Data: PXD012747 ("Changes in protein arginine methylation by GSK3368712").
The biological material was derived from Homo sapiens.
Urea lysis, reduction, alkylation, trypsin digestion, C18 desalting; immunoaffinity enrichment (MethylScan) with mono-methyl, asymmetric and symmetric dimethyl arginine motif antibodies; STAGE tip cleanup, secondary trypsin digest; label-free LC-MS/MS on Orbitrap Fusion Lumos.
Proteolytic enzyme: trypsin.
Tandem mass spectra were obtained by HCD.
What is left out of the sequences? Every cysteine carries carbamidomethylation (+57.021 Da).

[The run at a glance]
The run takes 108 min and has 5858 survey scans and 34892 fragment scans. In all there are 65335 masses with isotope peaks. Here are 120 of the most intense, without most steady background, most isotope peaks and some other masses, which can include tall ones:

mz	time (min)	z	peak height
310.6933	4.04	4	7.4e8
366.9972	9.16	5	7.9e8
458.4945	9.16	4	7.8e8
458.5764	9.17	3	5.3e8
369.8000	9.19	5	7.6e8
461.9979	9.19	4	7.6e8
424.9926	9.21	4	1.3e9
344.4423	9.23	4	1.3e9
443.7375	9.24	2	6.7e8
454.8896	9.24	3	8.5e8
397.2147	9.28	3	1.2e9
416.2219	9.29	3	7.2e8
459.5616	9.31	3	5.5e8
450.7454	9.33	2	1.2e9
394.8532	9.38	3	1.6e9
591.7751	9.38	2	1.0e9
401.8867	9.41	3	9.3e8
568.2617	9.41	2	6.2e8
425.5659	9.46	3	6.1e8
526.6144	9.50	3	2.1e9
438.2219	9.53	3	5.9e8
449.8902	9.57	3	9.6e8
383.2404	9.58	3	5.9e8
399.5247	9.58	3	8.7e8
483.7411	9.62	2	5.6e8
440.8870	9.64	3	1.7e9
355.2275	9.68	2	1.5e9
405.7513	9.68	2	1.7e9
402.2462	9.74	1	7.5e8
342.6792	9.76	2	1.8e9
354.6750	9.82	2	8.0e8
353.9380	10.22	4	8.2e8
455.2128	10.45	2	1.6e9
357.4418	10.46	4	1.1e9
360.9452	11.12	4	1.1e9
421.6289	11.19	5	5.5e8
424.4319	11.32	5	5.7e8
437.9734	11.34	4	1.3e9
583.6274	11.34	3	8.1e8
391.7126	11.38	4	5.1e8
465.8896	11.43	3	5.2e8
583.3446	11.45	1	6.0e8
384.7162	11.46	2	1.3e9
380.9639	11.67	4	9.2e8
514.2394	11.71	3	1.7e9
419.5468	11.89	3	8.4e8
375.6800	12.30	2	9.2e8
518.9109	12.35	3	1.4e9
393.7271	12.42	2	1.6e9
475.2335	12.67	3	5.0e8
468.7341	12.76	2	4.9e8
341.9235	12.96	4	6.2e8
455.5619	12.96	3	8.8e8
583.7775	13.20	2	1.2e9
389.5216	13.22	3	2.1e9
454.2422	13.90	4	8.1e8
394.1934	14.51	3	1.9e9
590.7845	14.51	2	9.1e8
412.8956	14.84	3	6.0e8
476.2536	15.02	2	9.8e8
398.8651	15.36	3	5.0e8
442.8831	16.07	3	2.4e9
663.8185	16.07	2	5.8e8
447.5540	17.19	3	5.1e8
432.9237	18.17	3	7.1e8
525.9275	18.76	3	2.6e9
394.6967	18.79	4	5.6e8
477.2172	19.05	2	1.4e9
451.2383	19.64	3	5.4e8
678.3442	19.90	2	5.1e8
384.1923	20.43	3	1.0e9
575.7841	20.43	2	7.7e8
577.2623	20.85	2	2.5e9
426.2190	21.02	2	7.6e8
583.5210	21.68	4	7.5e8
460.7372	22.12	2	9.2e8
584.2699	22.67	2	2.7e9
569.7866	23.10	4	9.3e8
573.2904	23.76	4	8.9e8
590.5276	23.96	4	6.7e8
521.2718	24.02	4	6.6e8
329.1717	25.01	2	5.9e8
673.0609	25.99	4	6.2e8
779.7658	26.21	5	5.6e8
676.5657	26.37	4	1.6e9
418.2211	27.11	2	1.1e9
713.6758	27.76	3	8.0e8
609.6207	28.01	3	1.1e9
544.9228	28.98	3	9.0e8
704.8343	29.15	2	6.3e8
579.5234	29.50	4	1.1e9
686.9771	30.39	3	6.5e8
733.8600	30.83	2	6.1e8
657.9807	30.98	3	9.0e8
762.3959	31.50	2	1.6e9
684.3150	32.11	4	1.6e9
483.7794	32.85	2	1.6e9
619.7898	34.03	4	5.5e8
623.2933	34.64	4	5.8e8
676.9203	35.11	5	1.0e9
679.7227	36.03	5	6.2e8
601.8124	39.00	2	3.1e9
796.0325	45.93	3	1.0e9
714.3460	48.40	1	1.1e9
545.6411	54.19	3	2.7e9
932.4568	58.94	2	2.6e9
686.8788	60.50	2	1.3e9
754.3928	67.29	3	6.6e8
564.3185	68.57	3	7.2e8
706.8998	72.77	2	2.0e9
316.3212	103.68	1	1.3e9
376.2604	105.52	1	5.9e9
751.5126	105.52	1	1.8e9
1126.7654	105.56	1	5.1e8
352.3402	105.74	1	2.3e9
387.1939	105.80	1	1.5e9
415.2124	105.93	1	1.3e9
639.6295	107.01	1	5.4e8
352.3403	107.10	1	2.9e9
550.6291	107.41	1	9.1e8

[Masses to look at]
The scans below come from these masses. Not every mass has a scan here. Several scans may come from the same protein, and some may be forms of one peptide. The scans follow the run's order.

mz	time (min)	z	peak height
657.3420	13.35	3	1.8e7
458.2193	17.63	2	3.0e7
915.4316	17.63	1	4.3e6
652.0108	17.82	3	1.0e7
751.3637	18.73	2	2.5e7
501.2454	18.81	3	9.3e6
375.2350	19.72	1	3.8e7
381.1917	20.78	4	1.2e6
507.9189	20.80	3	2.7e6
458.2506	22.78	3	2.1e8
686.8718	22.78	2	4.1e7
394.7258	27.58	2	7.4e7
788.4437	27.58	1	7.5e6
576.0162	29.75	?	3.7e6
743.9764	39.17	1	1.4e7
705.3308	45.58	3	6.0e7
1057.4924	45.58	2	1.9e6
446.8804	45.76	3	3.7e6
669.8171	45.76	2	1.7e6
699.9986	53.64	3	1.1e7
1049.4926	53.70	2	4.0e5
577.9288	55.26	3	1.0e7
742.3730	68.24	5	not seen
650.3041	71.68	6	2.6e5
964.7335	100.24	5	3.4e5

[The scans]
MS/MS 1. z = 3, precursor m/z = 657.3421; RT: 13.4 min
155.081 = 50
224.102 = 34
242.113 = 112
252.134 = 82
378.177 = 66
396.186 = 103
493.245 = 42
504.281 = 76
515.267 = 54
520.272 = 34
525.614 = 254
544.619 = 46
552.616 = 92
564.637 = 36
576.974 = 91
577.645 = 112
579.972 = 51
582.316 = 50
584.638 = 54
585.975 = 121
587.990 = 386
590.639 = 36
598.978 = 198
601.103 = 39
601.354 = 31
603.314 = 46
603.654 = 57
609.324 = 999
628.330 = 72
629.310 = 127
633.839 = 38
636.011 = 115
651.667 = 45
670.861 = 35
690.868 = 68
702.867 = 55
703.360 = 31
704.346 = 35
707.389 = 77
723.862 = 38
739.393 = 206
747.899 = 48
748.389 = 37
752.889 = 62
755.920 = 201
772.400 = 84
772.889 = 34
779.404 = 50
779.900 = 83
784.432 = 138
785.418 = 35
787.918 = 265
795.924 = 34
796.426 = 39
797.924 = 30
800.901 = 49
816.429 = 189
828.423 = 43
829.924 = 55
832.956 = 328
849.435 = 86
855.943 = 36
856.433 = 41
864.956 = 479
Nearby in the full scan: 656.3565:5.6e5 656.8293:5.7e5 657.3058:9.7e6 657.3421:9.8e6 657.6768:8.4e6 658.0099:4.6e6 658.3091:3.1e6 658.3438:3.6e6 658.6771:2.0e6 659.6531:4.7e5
Interpreted peaks: 633.839 is y12^2, 690.868 is y14^2, 739.393 is y15^2, 787.918 is y16^2, 816.429 is y17^2, 864.956 is y18^2, 576.974 is y18^3, 609.324 is y19^3, 628.330 is y20^3, 242.113 is b3, 396.186 is b5, 493.245 is b6, 707.389 is y15-CH4SO^2, 755.920 is y16-CH4SO^2, 779.404 is y16-NH3^2, 784.432 is y17-CH4SO^2, 832.956 is y18-CH4SO^2, 856.433 is y18-NH3^2, 224.102 is b3-H2O, 378.177 is b5-H2O, 629.310 is b8-H2O, 636.011 is parent-CH4SO^3, 651.667 is parent-NH3^3, 252.134 is int GPP, 779.900 is y16-NH3^2+i
Best candidate: SGPPGPPGGPGM[Oxidation]PPGGR[Dimethyl]GR[Dimethyl]GR
Probability correct: 30%
Other contenders: something else (70%)
Protein: Far upstream element-binding protein 2 (KHSRP, Q92945), if the peptide is right

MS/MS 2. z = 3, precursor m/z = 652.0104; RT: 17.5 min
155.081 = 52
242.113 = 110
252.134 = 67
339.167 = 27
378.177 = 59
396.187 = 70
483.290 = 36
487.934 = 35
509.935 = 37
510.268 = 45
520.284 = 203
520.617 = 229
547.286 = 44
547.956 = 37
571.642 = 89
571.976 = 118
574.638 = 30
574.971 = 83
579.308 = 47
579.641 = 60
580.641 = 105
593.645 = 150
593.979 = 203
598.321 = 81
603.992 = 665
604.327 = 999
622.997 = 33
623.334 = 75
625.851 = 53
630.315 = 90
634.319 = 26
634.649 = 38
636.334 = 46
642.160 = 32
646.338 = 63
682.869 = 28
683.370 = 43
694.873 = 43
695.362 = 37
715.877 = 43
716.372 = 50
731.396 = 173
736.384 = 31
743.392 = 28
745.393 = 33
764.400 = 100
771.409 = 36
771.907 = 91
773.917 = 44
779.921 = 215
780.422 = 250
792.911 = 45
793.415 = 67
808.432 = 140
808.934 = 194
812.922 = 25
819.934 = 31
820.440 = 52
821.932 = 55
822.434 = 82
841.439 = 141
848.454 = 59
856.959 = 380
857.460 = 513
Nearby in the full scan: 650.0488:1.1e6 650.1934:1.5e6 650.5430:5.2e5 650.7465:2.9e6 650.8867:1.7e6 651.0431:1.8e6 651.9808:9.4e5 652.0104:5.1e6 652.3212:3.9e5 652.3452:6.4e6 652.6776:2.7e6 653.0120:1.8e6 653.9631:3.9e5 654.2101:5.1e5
Interpreted peaks: 483.290 is y9^2, 625.851 is y12^2, 682.869 is y14^2, 731.396 is y15^2, 779.921 is y16^2, 808.432 is y17^2, 856.959 is y18^2, 571.642 is y18^3, 603.992 is y19^3, 622.997 is y20^3, 242.113 is b3, 339.167 is b4, 396.187 is b5, 771.409 is y16-NH3^2, 378.177 is b5-H2O, 646.338 is parent-NH3^3, 252.134 is int GPP, 571.976 is y18^3+i, 604.327 is y19^3+i, 683.370 is y14^2+i, 780.422 is y16^2+i, 808.934 is y17^2+i, 857.460 is y18^2+i
Best candidate: SGPPGPPGGPGMPPGGR[Dimethyl]GR[Dimethyl]GR
Probability correct: 30%
Other contenders: something else (70%)
Protein: Far upstream element-binding protein 2 (KHSRP, Q92945), if the peptide is right

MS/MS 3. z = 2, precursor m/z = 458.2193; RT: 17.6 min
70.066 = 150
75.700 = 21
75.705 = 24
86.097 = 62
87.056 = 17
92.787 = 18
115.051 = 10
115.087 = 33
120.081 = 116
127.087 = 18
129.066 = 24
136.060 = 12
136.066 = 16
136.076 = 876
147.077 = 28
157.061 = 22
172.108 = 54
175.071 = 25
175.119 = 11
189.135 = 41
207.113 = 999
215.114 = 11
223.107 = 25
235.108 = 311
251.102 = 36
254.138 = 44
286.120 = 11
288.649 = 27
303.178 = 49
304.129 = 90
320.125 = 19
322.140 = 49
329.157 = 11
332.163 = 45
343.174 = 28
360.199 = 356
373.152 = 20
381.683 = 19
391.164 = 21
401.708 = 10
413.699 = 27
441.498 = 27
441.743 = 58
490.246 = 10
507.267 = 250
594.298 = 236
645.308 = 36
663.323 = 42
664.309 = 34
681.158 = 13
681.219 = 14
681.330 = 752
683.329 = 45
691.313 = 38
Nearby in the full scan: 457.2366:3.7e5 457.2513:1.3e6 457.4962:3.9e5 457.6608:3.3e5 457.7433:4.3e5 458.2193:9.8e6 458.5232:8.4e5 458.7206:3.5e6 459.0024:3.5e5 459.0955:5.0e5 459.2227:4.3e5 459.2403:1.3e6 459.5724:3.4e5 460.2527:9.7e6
Interpreted peaks: 189.135 is y1, 303.178 is y3, 360.199 is y4, 507.267 is y5, 254.138 is y5^2, 594.298 is y6, 681.330 is y7, 235.108 is b2, 322.140 is b3, 172.108 is y1-NH3, 343.174 is y4-NH3, 490.246 is y5-NH3, 288.649 is y6-H2O^2, 663.323 is y7-H2O, 664.309 is y7-NH3, 332.163 is y7-H2O^2, 413.699 is y8-H2O^2, 304.129 is b3-H2O, 391.164 is b4-H2O, 207.113 is a2, 87.056 is int GG-CO, 115.051 is int GG, 147.077 is int SS-CO, 157.061 is int SS-H2O, 175.071 is int SS, 223.107 is int YS-CO, 251.102 is int YS, 120.081 is immonium F, 136.076 is immonium Y
Best candidate: AYSSFGGGR[Methyl]
Probability correct: 99%
Other contenders: nothing close
Protein: Eukaryotic translation initiation factor 4H (EIF4H, Q15056)

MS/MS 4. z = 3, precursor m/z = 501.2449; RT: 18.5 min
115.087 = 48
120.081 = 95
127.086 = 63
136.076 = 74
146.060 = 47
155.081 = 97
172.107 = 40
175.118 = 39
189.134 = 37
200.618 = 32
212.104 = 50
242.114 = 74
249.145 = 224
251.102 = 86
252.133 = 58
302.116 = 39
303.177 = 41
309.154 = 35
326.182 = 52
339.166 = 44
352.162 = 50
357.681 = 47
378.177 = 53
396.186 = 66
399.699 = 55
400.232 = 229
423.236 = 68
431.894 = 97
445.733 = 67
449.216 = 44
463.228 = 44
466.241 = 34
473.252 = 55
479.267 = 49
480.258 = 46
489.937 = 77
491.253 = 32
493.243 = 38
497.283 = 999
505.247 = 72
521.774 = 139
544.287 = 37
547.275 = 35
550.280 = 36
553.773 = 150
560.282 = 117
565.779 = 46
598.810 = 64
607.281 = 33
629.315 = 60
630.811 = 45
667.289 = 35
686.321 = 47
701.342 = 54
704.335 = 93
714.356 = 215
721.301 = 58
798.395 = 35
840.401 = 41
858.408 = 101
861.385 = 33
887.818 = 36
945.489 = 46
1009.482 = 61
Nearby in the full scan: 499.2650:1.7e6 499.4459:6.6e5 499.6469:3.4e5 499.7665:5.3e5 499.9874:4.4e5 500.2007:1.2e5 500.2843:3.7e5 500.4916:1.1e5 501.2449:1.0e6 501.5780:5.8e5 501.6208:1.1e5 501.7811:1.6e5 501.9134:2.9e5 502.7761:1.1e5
Interpreted peaks: 189.134 is y1, 303.177 is y3, 400.232 is y4, 200.618 is y4^2, 497.283 is y5, 249.145 is y5^2, 701.342 is y7, 798.395 is y8, 399.699 is y8^2, 1009.482 is y11, 505.247 is y11^2, 553.773 is y12^2, 630.811 is y14^2, 242.114 is b3, 339.166 is b4, 396.186 is b5, 493.243 is b6, 704.335 is b9, 858.408 is b11, 172.107 is y1-NH3, 480.258 is y5-NH3, 945.489 is y11-CH4SO, 473.252 is y11-CH4SO^2, 521.774 is y12-CH4SO^2, 598.810 is y14-CH4SO^2, 378.177 is b5-H2O, 686.321 is b9-H2O, 840.401 is b11-H2O, 127.086 is int GP-CO, 155.081 is int GP, 212.104 is int PGG, 252.133 is int GPP, 302.116 is int PGM[Oxidation], 309.154 is int GPPG, 463.228 is int PGPPGG
Best candidate: SGPPGPPGGPGM[Oxidation]PPGGR[Methyl]
Probability correct: 99%
Other contenders: nothing close
Protein: Far upstream element-binding protein 2 (KHSRP, Q92945)

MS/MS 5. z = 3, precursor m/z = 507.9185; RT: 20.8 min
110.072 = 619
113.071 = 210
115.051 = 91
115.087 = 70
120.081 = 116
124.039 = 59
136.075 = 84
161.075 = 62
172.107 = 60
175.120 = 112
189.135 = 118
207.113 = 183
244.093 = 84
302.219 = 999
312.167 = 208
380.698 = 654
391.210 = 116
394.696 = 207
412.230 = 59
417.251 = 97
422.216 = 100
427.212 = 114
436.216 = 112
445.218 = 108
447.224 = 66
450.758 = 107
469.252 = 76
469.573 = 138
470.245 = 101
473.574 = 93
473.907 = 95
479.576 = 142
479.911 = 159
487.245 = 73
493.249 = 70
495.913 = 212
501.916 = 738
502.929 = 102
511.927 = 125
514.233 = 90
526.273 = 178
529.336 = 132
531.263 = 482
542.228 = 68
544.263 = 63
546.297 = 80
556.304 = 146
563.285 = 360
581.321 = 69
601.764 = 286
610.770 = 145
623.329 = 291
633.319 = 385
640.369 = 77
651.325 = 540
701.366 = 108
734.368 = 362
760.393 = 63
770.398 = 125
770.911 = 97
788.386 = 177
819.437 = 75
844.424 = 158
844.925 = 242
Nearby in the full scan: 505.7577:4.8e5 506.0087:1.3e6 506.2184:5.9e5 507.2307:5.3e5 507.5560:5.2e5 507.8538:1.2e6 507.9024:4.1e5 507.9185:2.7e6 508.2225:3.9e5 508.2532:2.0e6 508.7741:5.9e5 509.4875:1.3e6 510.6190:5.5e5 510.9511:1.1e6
Interpreted peaks: 189.135 is y1, 302.219 is y2, 633.319 is y5, 734.368 is y6, 436.216 is y7^2, 391.210 is b3, 651.325 is b5, 788.386 is b6, 394.696 is b6^2, 445.218 is b7^2, 610.770 is b10^2, 172.107 is y1-NH3, 427.212 is y7-H2O^2, 601.764 is b10-H2O^2, 207.113 is a2, 623.329 is a5, 760.393 is a6, 501.916 is parent-H2O^3, 110.072 is immonium H, 120.081 is immonium F, 136.075 is immonium Y
Best candidate: SFRPYHTTDDLR[Methyl]
Probability correct: 99%
Other contenders: nothing close
Protein: Genetic suppressor element 1 (GSE1, Q14687)

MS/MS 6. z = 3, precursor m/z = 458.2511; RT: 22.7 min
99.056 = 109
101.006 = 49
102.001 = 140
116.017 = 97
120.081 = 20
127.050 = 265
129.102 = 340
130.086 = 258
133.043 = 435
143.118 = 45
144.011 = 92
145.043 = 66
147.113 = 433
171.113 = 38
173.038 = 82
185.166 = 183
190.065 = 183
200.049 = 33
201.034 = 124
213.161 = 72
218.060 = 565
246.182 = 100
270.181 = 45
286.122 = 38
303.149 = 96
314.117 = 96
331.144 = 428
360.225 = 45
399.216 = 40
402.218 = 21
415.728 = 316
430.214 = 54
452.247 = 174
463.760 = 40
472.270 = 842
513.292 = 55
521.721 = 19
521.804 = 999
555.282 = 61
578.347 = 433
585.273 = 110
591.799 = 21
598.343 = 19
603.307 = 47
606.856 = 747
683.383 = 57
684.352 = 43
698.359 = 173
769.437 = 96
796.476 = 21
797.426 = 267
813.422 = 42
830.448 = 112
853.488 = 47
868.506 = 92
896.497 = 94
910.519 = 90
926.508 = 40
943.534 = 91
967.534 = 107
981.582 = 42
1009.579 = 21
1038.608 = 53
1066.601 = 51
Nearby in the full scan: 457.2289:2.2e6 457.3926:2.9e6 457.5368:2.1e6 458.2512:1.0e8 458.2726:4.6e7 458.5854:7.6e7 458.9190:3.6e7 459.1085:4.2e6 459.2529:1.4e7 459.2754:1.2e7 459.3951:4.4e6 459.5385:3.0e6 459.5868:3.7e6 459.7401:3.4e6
Interpreted peaks: 147.113 is y1, 246.182 is y2, 360.225 is y3, 603.307 is y6, 830.448 is y8, 415.728 is y8^2, 943.534 is y9, 472.270 is y9^2, 521.804 is y10^2, 578.347 is y11^2, 606.856 is y12^2, 218.060 is b2, 331.144 is b3, 430.214 is b4, 129.102 is y1-H2O, 130.086 is y1-NH3, 813.422 is y8-NH3, 926.508 is y9-NH3, 463.760 is y9-NH3^2, 513.292 is y10-NH3^2, 598.343 is y12-NH3^2, 200.049 is b2-H2O, 555.282 is b11-H2O^2, 133.043 is a1, 190.065 is a2, 303.149 is a3, 402.218 is a4, 452.247 is parent-H2O^3, 143.118 is int GL-CO, 171.113 is int GL, 185.166 is int LV-CO, 213.161 is int LV, 270.181 is int GLV
Best candidate: CGLVIGR[Methyl]GGENVK
Probability correct: 99%
Other contenders: nothing close
Protein: Far upstream element-binding protein 2 (KHSRP, Q92945)

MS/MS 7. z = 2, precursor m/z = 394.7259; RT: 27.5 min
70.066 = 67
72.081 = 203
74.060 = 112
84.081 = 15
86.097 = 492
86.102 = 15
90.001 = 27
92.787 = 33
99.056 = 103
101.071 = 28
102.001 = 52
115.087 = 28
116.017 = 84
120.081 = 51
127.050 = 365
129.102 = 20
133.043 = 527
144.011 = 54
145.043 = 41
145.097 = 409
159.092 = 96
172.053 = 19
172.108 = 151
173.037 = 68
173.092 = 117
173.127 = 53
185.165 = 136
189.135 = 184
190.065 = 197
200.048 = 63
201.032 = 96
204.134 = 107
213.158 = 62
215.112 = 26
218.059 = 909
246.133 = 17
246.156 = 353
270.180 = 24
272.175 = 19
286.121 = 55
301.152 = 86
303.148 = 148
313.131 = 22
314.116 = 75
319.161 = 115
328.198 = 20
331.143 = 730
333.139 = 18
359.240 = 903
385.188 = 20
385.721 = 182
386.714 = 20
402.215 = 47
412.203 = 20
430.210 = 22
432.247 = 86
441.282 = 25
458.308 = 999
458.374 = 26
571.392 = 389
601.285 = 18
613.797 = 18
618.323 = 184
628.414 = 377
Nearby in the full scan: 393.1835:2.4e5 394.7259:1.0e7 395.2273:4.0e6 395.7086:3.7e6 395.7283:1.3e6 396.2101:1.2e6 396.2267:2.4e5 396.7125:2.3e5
Relative to scan 6, the neutral mass is about 584.29 Da lighter. Shared peaks include that scan's b2, b3 and b4. Shifted by that mass: scan 6's y8 to 246.156 (y2 here), y9 to 359.240 (y3 here).
Interpreted peaks: 189.135 is y1, 246.156 is y2, 359.240 is y3, 458.308 is y4, 571.392 is y5, 628.414 is y6, 218.059 is b2, 331.143 is b3, 430.210 is b4, 172.108 is y1-NH3, 441.282 is y4-NH3, 200.048 is b2-H2O, 313.131 is b3-H2O, 412.203 is b4-H2O, 133.043 is a1, 190.065 is a2, 303.148 is a3, 402.215 is a4, 385.721 is parent-H2O^2, 185.165 is int LV-CO, 213.158 is int LV, 270.180 is int GLV, 72.081 is immonium V, 86.097 is immonium L/I
Best candidate: CGLVIGR[Methyl]
Probability correct: 99%
Other contenders: nothing close
Protein: Far upstream element-binding protein 2 (KHSRP, Q92945)

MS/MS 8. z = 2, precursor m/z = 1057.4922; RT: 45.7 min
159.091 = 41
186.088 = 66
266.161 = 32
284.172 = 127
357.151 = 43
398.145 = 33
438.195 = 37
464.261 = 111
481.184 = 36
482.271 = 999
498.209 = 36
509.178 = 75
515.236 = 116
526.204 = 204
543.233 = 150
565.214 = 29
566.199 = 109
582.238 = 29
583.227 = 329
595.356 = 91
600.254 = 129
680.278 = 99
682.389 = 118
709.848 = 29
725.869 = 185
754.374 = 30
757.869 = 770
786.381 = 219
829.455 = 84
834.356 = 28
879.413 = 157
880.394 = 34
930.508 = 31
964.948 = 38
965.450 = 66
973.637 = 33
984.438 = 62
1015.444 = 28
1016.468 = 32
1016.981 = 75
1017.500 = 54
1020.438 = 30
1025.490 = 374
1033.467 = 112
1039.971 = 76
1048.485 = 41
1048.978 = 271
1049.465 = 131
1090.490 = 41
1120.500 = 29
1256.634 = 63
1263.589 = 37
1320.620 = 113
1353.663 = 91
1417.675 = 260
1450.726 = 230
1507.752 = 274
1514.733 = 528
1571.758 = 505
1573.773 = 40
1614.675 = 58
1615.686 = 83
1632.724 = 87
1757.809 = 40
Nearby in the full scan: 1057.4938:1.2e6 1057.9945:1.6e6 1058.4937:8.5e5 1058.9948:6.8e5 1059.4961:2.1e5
Interpreted peaks: 284.172 is y2, 482.271 is y4, 595.356 is y5, 682.389 is y6, 829.455 is y7, 930.508 is y8, 1263.589 is y11, 1320.620 is y12, 1417.675 is y13, 1514.733 is y14, 757.869 is y14^2, 1571.758 is y15, 786.381 is y15^2, 1757.809 is y16, 879.413 is y16^2, 964.948 is y18^2, 186.088 is b2, 357.151 is b4, 543.233 is b5, 600.254 is b6, 1632.724 is b16, 984.438 is b19^2, 266.161 is y2-H2O, 464.261 is y4-H2O, 1256.634 is y12-CH4SO, 1450.726 is y14-CH4SO, 725.869 is y14-CH4SO^2, 1507.752 is y15-CH4SO, 526.204 is b5-NH3, 582.238 is b6-H2O, 583.227 is b6-NH3, 680.278 is b7-NH3, 834.356 is b9-NH3, 1615.686 is b16-NH3, 515.236 is a5, 1025.490 is parent-CH4SO^2, 1048.485 is parent-H2O^2, 1048.978 is parent-NH3^2, 438.195 is int PPGGE, 159.091 is immonium W, 965.450 is y18^2+i
Best candidate: GQGNWGPPGGEM[Oxidation]TFSIPTHK
Probability correct: 99%
Other contenders: nothing close
Protein: Far upstream element-binding protein 2 (KHSRP, Q92945)

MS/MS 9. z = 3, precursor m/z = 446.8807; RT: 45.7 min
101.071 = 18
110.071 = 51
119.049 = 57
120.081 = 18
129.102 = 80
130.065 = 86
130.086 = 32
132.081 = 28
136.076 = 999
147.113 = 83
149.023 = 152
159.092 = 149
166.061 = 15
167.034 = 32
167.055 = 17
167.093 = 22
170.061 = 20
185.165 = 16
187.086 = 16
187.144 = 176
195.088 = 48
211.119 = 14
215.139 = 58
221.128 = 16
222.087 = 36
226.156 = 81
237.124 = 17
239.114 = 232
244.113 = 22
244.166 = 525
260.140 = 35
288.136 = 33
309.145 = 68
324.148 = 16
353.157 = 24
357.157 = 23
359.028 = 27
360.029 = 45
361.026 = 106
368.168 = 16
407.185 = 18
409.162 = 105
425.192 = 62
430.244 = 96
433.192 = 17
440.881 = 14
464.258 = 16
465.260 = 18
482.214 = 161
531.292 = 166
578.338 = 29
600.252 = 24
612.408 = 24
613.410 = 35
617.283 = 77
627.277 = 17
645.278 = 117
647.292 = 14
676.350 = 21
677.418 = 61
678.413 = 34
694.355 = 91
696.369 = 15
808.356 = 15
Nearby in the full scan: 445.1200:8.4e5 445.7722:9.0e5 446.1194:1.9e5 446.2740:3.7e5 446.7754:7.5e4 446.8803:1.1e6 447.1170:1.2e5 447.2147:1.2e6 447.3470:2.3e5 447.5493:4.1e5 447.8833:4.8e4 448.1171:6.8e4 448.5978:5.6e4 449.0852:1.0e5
Interpreted peaks: 147.113 is y1, 244.166 is y2, 430.244 is y3, 531.292 is y4, 694.355 is y5, 239.114 is b2, 425.192 is b3, 482.214 is b4, 645.278 is b5, 129.102 is y1-H2O, 130.086 is y1-NH3, 226.156 is y2-H2O, 676.350 is y5-H2O, 407.185 is b3-H2O, 211.119 is a2, 617.283 is a5, 440.881 is parent-H2O^3, 260.140 is int TW-CO, 288.136 is int TW, 324.148 is int HW, 110.071 is immonium H, 136.076 is immonium Y, 159.092 is immonium W
Best candidate: THWGYYTWPK
Probability correct: 99%
Other contenders: nothing close
Protein: Proteasome activator complex subunit 4 (PSME4, Q14997)

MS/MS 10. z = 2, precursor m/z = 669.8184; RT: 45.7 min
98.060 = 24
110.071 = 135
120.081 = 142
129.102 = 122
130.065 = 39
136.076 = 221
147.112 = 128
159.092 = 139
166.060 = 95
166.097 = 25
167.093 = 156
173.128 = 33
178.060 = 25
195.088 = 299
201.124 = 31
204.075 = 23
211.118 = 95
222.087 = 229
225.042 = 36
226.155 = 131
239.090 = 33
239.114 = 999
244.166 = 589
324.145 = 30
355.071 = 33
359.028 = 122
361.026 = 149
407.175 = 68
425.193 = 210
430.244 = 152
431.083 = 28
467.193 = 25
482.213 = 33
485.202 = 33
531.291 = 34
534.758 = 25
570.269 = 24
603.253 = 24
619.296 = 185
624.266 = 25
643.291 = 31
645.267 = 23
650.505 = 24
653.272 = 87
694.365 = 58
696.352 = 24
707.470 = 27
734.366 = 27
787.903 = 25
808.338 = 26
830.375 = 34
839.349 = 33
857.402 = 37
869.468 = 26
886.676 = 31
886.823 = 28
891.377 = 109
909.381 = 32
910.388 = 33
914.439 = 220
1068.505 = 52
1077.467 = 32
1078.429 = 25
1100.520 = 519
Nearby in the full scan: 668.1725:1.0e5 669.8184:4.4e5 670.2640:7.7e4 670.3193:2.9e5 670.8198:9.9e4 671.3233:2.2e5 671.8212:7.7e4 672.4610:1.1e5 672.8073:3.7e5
Same neutral mass as scan 9, at another charge and at about the same time. Shared peaks include scan 9's b2, b3, b4, y1, y2, y3, y4 and y5.
Interpreted peaks: 147.112 is y1, 244.166 is y2, 430.244 is y3, 531.291 is y4, 694.365 is y5, 914.439 is y7, 1100.520 is y8, 619.296 is y9^2, 239.114 is b2, 425.193 is b3, 482.213 is b4, 808.338 is b6, 909.381 is b7, 129.102 is y1-H2O, 226.155 is y2-H2O, 891.377 is b7-H2O, 1077.467 is b8-H2O, 211.118 is a2, 324.145 is int HW, 485.202 is int GYYT, 110.071 is immonium H, 136.076 is immonium Y, 159.092 is immonium W, 910.388 is b7+i
Best candidate: THWGYYTWPK
Probability correct: 99%
Other contenders: nothing close
Protein: Proteasome activator complex subunit 4 (PSME4, Q14997)

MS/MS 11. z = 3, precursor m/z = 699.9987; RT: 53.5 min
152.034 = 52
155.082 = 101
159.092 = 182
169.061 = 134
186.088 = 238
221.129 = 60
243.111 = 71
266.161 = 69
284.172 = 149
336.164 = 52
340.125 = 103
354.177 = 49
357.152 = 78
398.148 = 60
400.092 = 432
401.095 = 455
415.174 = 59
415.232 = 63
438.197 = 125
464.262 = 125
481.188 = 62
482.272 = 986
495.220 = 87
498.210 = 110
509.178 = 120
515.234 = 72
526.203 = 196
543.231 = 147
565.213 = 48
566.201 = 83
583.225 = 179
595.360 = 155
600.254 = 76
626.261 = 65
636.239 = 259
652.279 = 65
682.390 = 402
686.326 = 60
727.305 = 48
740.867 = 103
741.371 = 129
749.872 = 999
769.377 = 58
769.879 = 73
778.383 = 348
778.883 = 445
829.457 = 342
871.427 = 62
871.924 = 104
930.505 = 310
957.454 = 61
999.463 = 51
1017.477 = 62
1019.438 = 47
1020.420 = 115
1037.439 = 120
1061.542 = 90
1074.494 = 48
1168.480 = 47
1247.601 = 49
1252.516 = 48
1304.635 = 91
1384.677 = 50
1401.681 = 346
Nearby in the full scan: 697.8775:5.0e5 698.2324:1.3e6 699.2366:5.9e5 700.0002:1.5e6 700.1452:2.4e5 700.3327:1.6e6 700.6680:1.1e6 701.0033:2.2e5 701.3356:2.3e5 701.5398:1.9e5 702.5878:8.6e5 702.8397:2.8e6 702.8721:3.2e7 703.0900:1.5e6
Compared with scan 8, the neutral mass is about 16.00 Da lighter. Recurring here: scan 8's b5, b6, y2, y4, y5, y6, y7 and y8. Moved by the same mass, divided by the ion's charge: that scan's y11 to 1247.601, y12 to 1304.635, y13 to 1401.681, y14^2 to 749.872, y15^2 to 778.383.
Interpreted peaks: 284.172 is y2, 482.272 is y4, 595.360 is y5, 682.390 is y6, 829.457 is y7, 415.232 is y7^2, 930.505 is y8, 1061.542 is y9, 1247.601 is y11, 1304.635 is y12, 1401.681 is y13, 749.872 is y14^2, 778.383 is y15^2, 871.427 is y16^2, 186.088 is b2, 243.111 is b3, 357.152 is b4, 543.231 is b5, 600.254 is b6, 1037.439 is b11, 1168.480 is b12, 266.161 is y2-H2O, 464.262 is y4-H2O, 740.867 is y14-H2O^2, 769.377 is y15-H2O^2, 769.879 is y15-NH3^2, 169.061 is b2-NH3, 340.125 is b4-NH3, 526.203 is b5-NH3, 583.225 is b6-NH3, 1019.438 is b11-H2O, 1020.420 is b11-NH3, 1252.516 is b13-NH3, 515.234 is a5, 155.082 is int GP, 336.164 is int PTH, 415.174 is int GNWG, 438.197 is int PPGGE, 159.092 is immonium W, 741.371 is y14-H2O^2+i, 778.883 is y15^2+i, 871.924 is y16^2+i
Best candidate: GQGNWGPPGGEMTFSIPTHK
Probability correct: 99%
Other contenders: nothing close
Protein: Far upstream element-binding protein 2 (KHSRP, Q92945)

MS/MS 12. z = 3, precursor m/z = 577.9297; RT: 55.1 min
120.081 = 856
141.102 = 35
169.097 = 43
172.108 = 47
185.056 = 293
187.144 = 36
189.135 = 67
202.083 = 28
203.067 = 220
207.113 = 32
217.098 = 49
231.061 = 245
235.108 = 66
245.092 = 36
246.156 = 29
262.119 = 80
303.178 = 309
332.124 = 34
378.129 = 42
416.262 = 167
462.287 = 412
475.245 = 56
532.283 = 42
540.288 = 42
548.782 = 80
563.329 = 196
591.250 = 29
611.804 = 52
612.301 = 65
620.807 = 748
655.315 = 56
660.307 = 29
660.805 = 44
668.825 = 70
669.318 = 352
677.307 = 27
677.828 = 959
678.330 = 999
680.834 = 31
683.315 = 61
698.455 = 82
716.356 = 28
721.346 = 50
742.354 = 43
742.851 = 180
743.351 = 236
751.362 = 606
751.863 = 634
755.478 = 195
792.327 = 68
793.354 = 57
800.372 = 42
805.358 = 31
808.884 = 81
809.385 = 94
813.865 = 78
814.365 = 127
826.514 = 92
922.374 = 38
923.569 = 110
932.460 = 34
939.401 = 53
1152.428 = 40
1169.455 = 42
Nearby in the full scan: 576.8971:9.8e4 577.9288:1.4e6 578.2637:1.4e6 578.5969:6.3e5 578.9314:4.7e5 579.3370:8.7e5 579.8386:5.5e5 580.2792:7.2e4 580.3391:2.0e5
Interpreted peaks: 189.135 is y1, 246.156 is y2, 303.178 is y3, 416.262 is y4, 563.329 is y5, 475.245 is y8^2, 548.782 is y9^2, 620.807 is y11^2, 677.828 is y12^2, 751.362 is y13^2, 808.884 is y14^2, 231.061 is b2, 378.129 is b3, 939.401 is b8, 1169.455 is b10, 172.108 is y1-NH3, 932.460 is y8-NH3, 611.804 is y11-H2O^2, 612.301 is y11-NH3^2, 668.825 is y12-H2O^2, 669.318 is y12-NH3^2, 742.354 is y13-H2O^2, 742.851 is y13-NH3^2, 800.372 is y14-NH3^2, 922.374 is b8-NH3, 1152.428 is b10-NH3, 203.067 is a2, 202.083 is int NS, 262.119 is int FN, 120.081 is immonium F, 678.330 is y12^2+i, 743.351 is y13-NH3^2+i, 751.863 is y13^2+i, 809.385 is y14^2+i
Best candidate: DDFNSGFRDDFLGGR[Methyl]
Probability correct: 99%
Other contenders: nothing close
Protein: Eukaryotic translation initiation factor 4H (EIF4H, Q15056)

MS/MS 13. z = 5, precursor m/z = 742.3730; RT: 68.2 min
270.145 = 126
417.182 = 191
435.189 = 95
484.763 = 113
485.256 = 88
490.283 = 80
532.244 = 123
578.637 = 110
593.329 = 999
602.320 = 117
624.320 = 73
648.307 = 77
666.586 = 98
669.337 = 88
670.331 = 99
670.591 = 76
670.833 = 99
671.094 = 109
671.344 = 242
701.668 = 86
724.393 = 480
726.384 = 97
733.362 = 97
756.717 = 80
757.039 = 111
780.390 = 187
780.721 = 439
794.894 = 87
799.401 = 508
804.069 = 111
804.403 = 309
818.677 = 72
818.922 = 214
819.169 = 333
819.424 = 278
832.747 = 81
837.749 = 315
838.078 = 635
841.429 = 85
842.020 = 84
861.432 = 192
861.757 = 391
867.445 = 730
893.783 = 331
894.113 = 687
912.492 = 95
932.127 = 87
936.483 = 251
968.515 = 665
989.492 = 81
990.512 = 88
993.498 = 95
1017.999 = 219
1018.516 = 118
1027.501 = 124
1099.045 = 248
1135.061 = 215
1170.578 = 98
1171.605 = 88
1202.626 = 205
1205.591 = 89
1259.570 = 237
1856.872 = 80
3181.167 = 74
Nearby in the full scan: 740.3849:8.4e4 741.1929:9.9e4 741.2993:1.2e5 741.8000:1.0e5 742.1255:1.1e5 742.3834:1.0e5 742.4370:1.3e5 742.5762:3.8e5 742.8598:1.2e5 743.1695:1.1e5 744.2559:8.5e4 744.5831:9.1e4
Interpreted peaks: 490.283 is y4, 724.393 is y6, 968.515 is y8, 484.763 is y8^2, 1202.626 is y10, 818.922 is y14^2, 867.445 is y15^2, 578.637 is y15^3, 624.320 is y16^3, 1099.045 is y18^2, 756.717 is y19^3, 780.390 is y20^3, 1205.591 is y21^2, 804.069 is y21^3, 837.749 is y22^3, 861.432 is y23^3, 893.783 is y24^3, 932.127 is y25^3, 435.189 is b4, 532.244 is b5, 799.401 is b8, 912.492 is b9, 1027.501 is b10, 417.182 is b4-H2O, 270.145 is int PAT, 593.329 is int PPLGLD, 780.721 is y20^3+i, 804.403 is y21^3+i, 819.424 is y14^2+i, 838.078 is y22^3+i, 894.113 is y24^3+i
Best candidate: M[Oxidation]SSLPPLGLDPATAAAYYHPSYLAPHPFPHPAFR via the M+2 peak
Probability correct: 99%
Other contenders: nothing close
Protein: Genetic suppressor element 1 (GSE1, Q14687)

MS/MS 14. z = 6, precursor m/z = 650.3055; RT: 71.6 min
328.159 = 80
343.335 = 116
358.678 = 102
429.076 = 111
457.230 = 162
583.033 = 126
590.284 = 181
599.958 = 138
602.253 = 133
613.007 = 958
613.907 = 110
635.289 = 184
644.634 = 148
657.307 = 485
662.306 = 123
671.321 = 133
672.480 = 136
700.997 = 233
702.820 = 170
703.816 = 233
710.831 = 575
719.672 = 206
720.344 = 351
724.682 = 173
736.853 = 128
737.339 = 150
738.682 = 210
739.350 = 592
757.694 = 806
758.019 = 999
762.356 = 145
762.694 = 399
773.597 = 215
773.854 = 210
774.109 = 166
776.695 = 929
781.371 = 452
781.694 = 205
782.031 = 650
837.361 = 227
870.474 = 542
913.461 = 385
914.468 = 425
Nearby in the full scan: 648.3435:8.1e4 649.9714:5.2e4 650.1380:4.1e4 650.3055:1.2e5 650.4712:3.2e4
Interpreted peaks: nothing assigned
Best candidate: no reliable match

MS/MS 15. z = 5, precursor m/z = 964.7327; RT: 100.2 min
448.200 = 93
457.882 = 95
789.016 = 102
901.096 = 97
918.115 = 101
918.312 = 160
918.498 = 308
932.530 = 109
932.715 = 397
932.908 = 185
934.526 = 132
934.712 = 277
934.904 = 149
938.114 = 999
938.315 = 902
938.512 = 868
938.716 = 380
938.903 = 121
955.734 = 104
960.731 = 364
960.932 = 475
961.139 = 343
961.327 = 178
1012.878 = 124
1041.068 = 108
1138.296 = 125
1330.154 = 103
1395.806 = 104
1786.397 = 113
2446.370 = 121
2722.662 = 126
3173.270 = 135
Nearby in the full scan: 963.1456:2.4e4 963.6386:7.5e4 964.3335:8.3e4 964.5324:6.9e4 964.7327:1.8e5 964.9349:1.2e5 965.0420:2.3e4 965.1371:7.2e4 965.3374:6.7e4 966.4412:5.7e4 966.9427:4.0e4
Interpreted peaks: nothing assigned
Best candidate: not identified

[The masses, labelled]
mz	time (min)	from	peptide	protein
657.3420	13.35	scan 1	SGPPGPPGGPGM[Oxidation]PPGGR[Dimethyl]GR[Dimethyl]GR (only a guess)	KHSRP, if the peptide is right
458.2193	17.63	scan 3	AYSSFGGGR[Methyl]	EIF4H
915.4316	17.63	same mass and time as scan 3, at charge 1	AYSSFGGGR[Methyl]	EIF4H
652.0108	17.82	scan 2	SGPPGPPGGPGMPPGGR[Dimethyl]GR[Dimethyl]GR (only a guess)	KHSRP, if the peptide is right
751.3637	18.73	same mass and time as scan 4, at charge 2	SGPPGPPGGPGM[Oxidation]PPGGR[Methyl]	KHSRP
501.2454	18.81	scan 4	SGPPGPPGGPGM[Oxidation]PPGGR[Methyl]	KHSRP
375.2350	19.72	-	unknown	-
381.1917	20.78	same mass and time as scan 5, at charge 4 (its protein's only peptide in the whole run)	SFRPYHTTDDLR[Methyl]	GSE1 (rests on one peptide)
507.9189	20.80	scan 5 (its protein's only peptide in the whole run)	SFRPYHTTDDLR[Methyl]	GSE1 (rests on one peptide)
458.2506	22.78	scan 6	CGLVIGR[Methyl]GGENVK	KHSRP
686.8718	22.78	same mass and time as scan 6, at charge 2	CGLVIGR[Methyl]GGENVK	KHSRP
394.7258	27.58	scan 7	CGLVIGR[Methyl]	KHSRP
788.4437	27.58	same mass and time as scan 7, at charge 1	CGLVIGR[Methyl]	KHSRP
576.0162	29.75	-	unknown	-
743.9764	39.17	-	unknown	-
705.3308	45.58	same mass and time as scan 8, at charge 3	GQGNWGPPGGEM[Oxidation]TFSIPTHK	KHSRP
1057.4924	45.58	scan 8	GQGNWGPPGGEM[Oxidation]TFSIPTHK	KHSRP
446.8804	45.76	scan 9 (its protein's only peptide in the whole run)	THWGYYTWPK	PSME4 (rests on one peptide)
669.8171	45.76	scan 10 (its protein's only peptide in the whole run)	THWGYYTWPK	PSME4 (rests on one peptide)
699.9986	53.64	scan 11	GQGNWGPPGGEMTFSIPTHK	KHSRP
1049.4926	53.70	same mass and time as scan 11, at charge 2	GQGNWGPPGGEMTFSIPTHK	KHSRP
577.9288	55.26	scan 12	DDFNSGFRDDFLGGR[Methyl]	EIF4H
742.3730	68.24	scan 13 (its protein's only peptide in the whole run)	M[Oxidation]SSLPPLGLDPATAAAYYHPSYLAPHPFPHPAFR via the M+2 peak	GSE1 (rests on one peptide)
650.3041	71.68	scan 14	unknown	-
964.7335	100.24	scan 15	unknown	-

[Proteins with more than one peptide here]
- Scans 3 and 12: 2 peptides of Eukaryotic translation initiation factor 4H (EIF4H, Q15056). These scans cover residues 11-19 and 152-166 of its 248 residues.
- Scans 4, 6, 7, 8 and 11: 4 peptides of Far upstream element-binding protein 2 (KHSRP, Q92945). These scans cover residues 395-411 and 416-448 of its 711 residues. Scans 1 and 2 may belong here too.
- Scans 5 and 13: 2 peptides of Genetic suppressor element 1 (GSE1, Q14687). These scans cover residues 221-266 of its 1217 residues.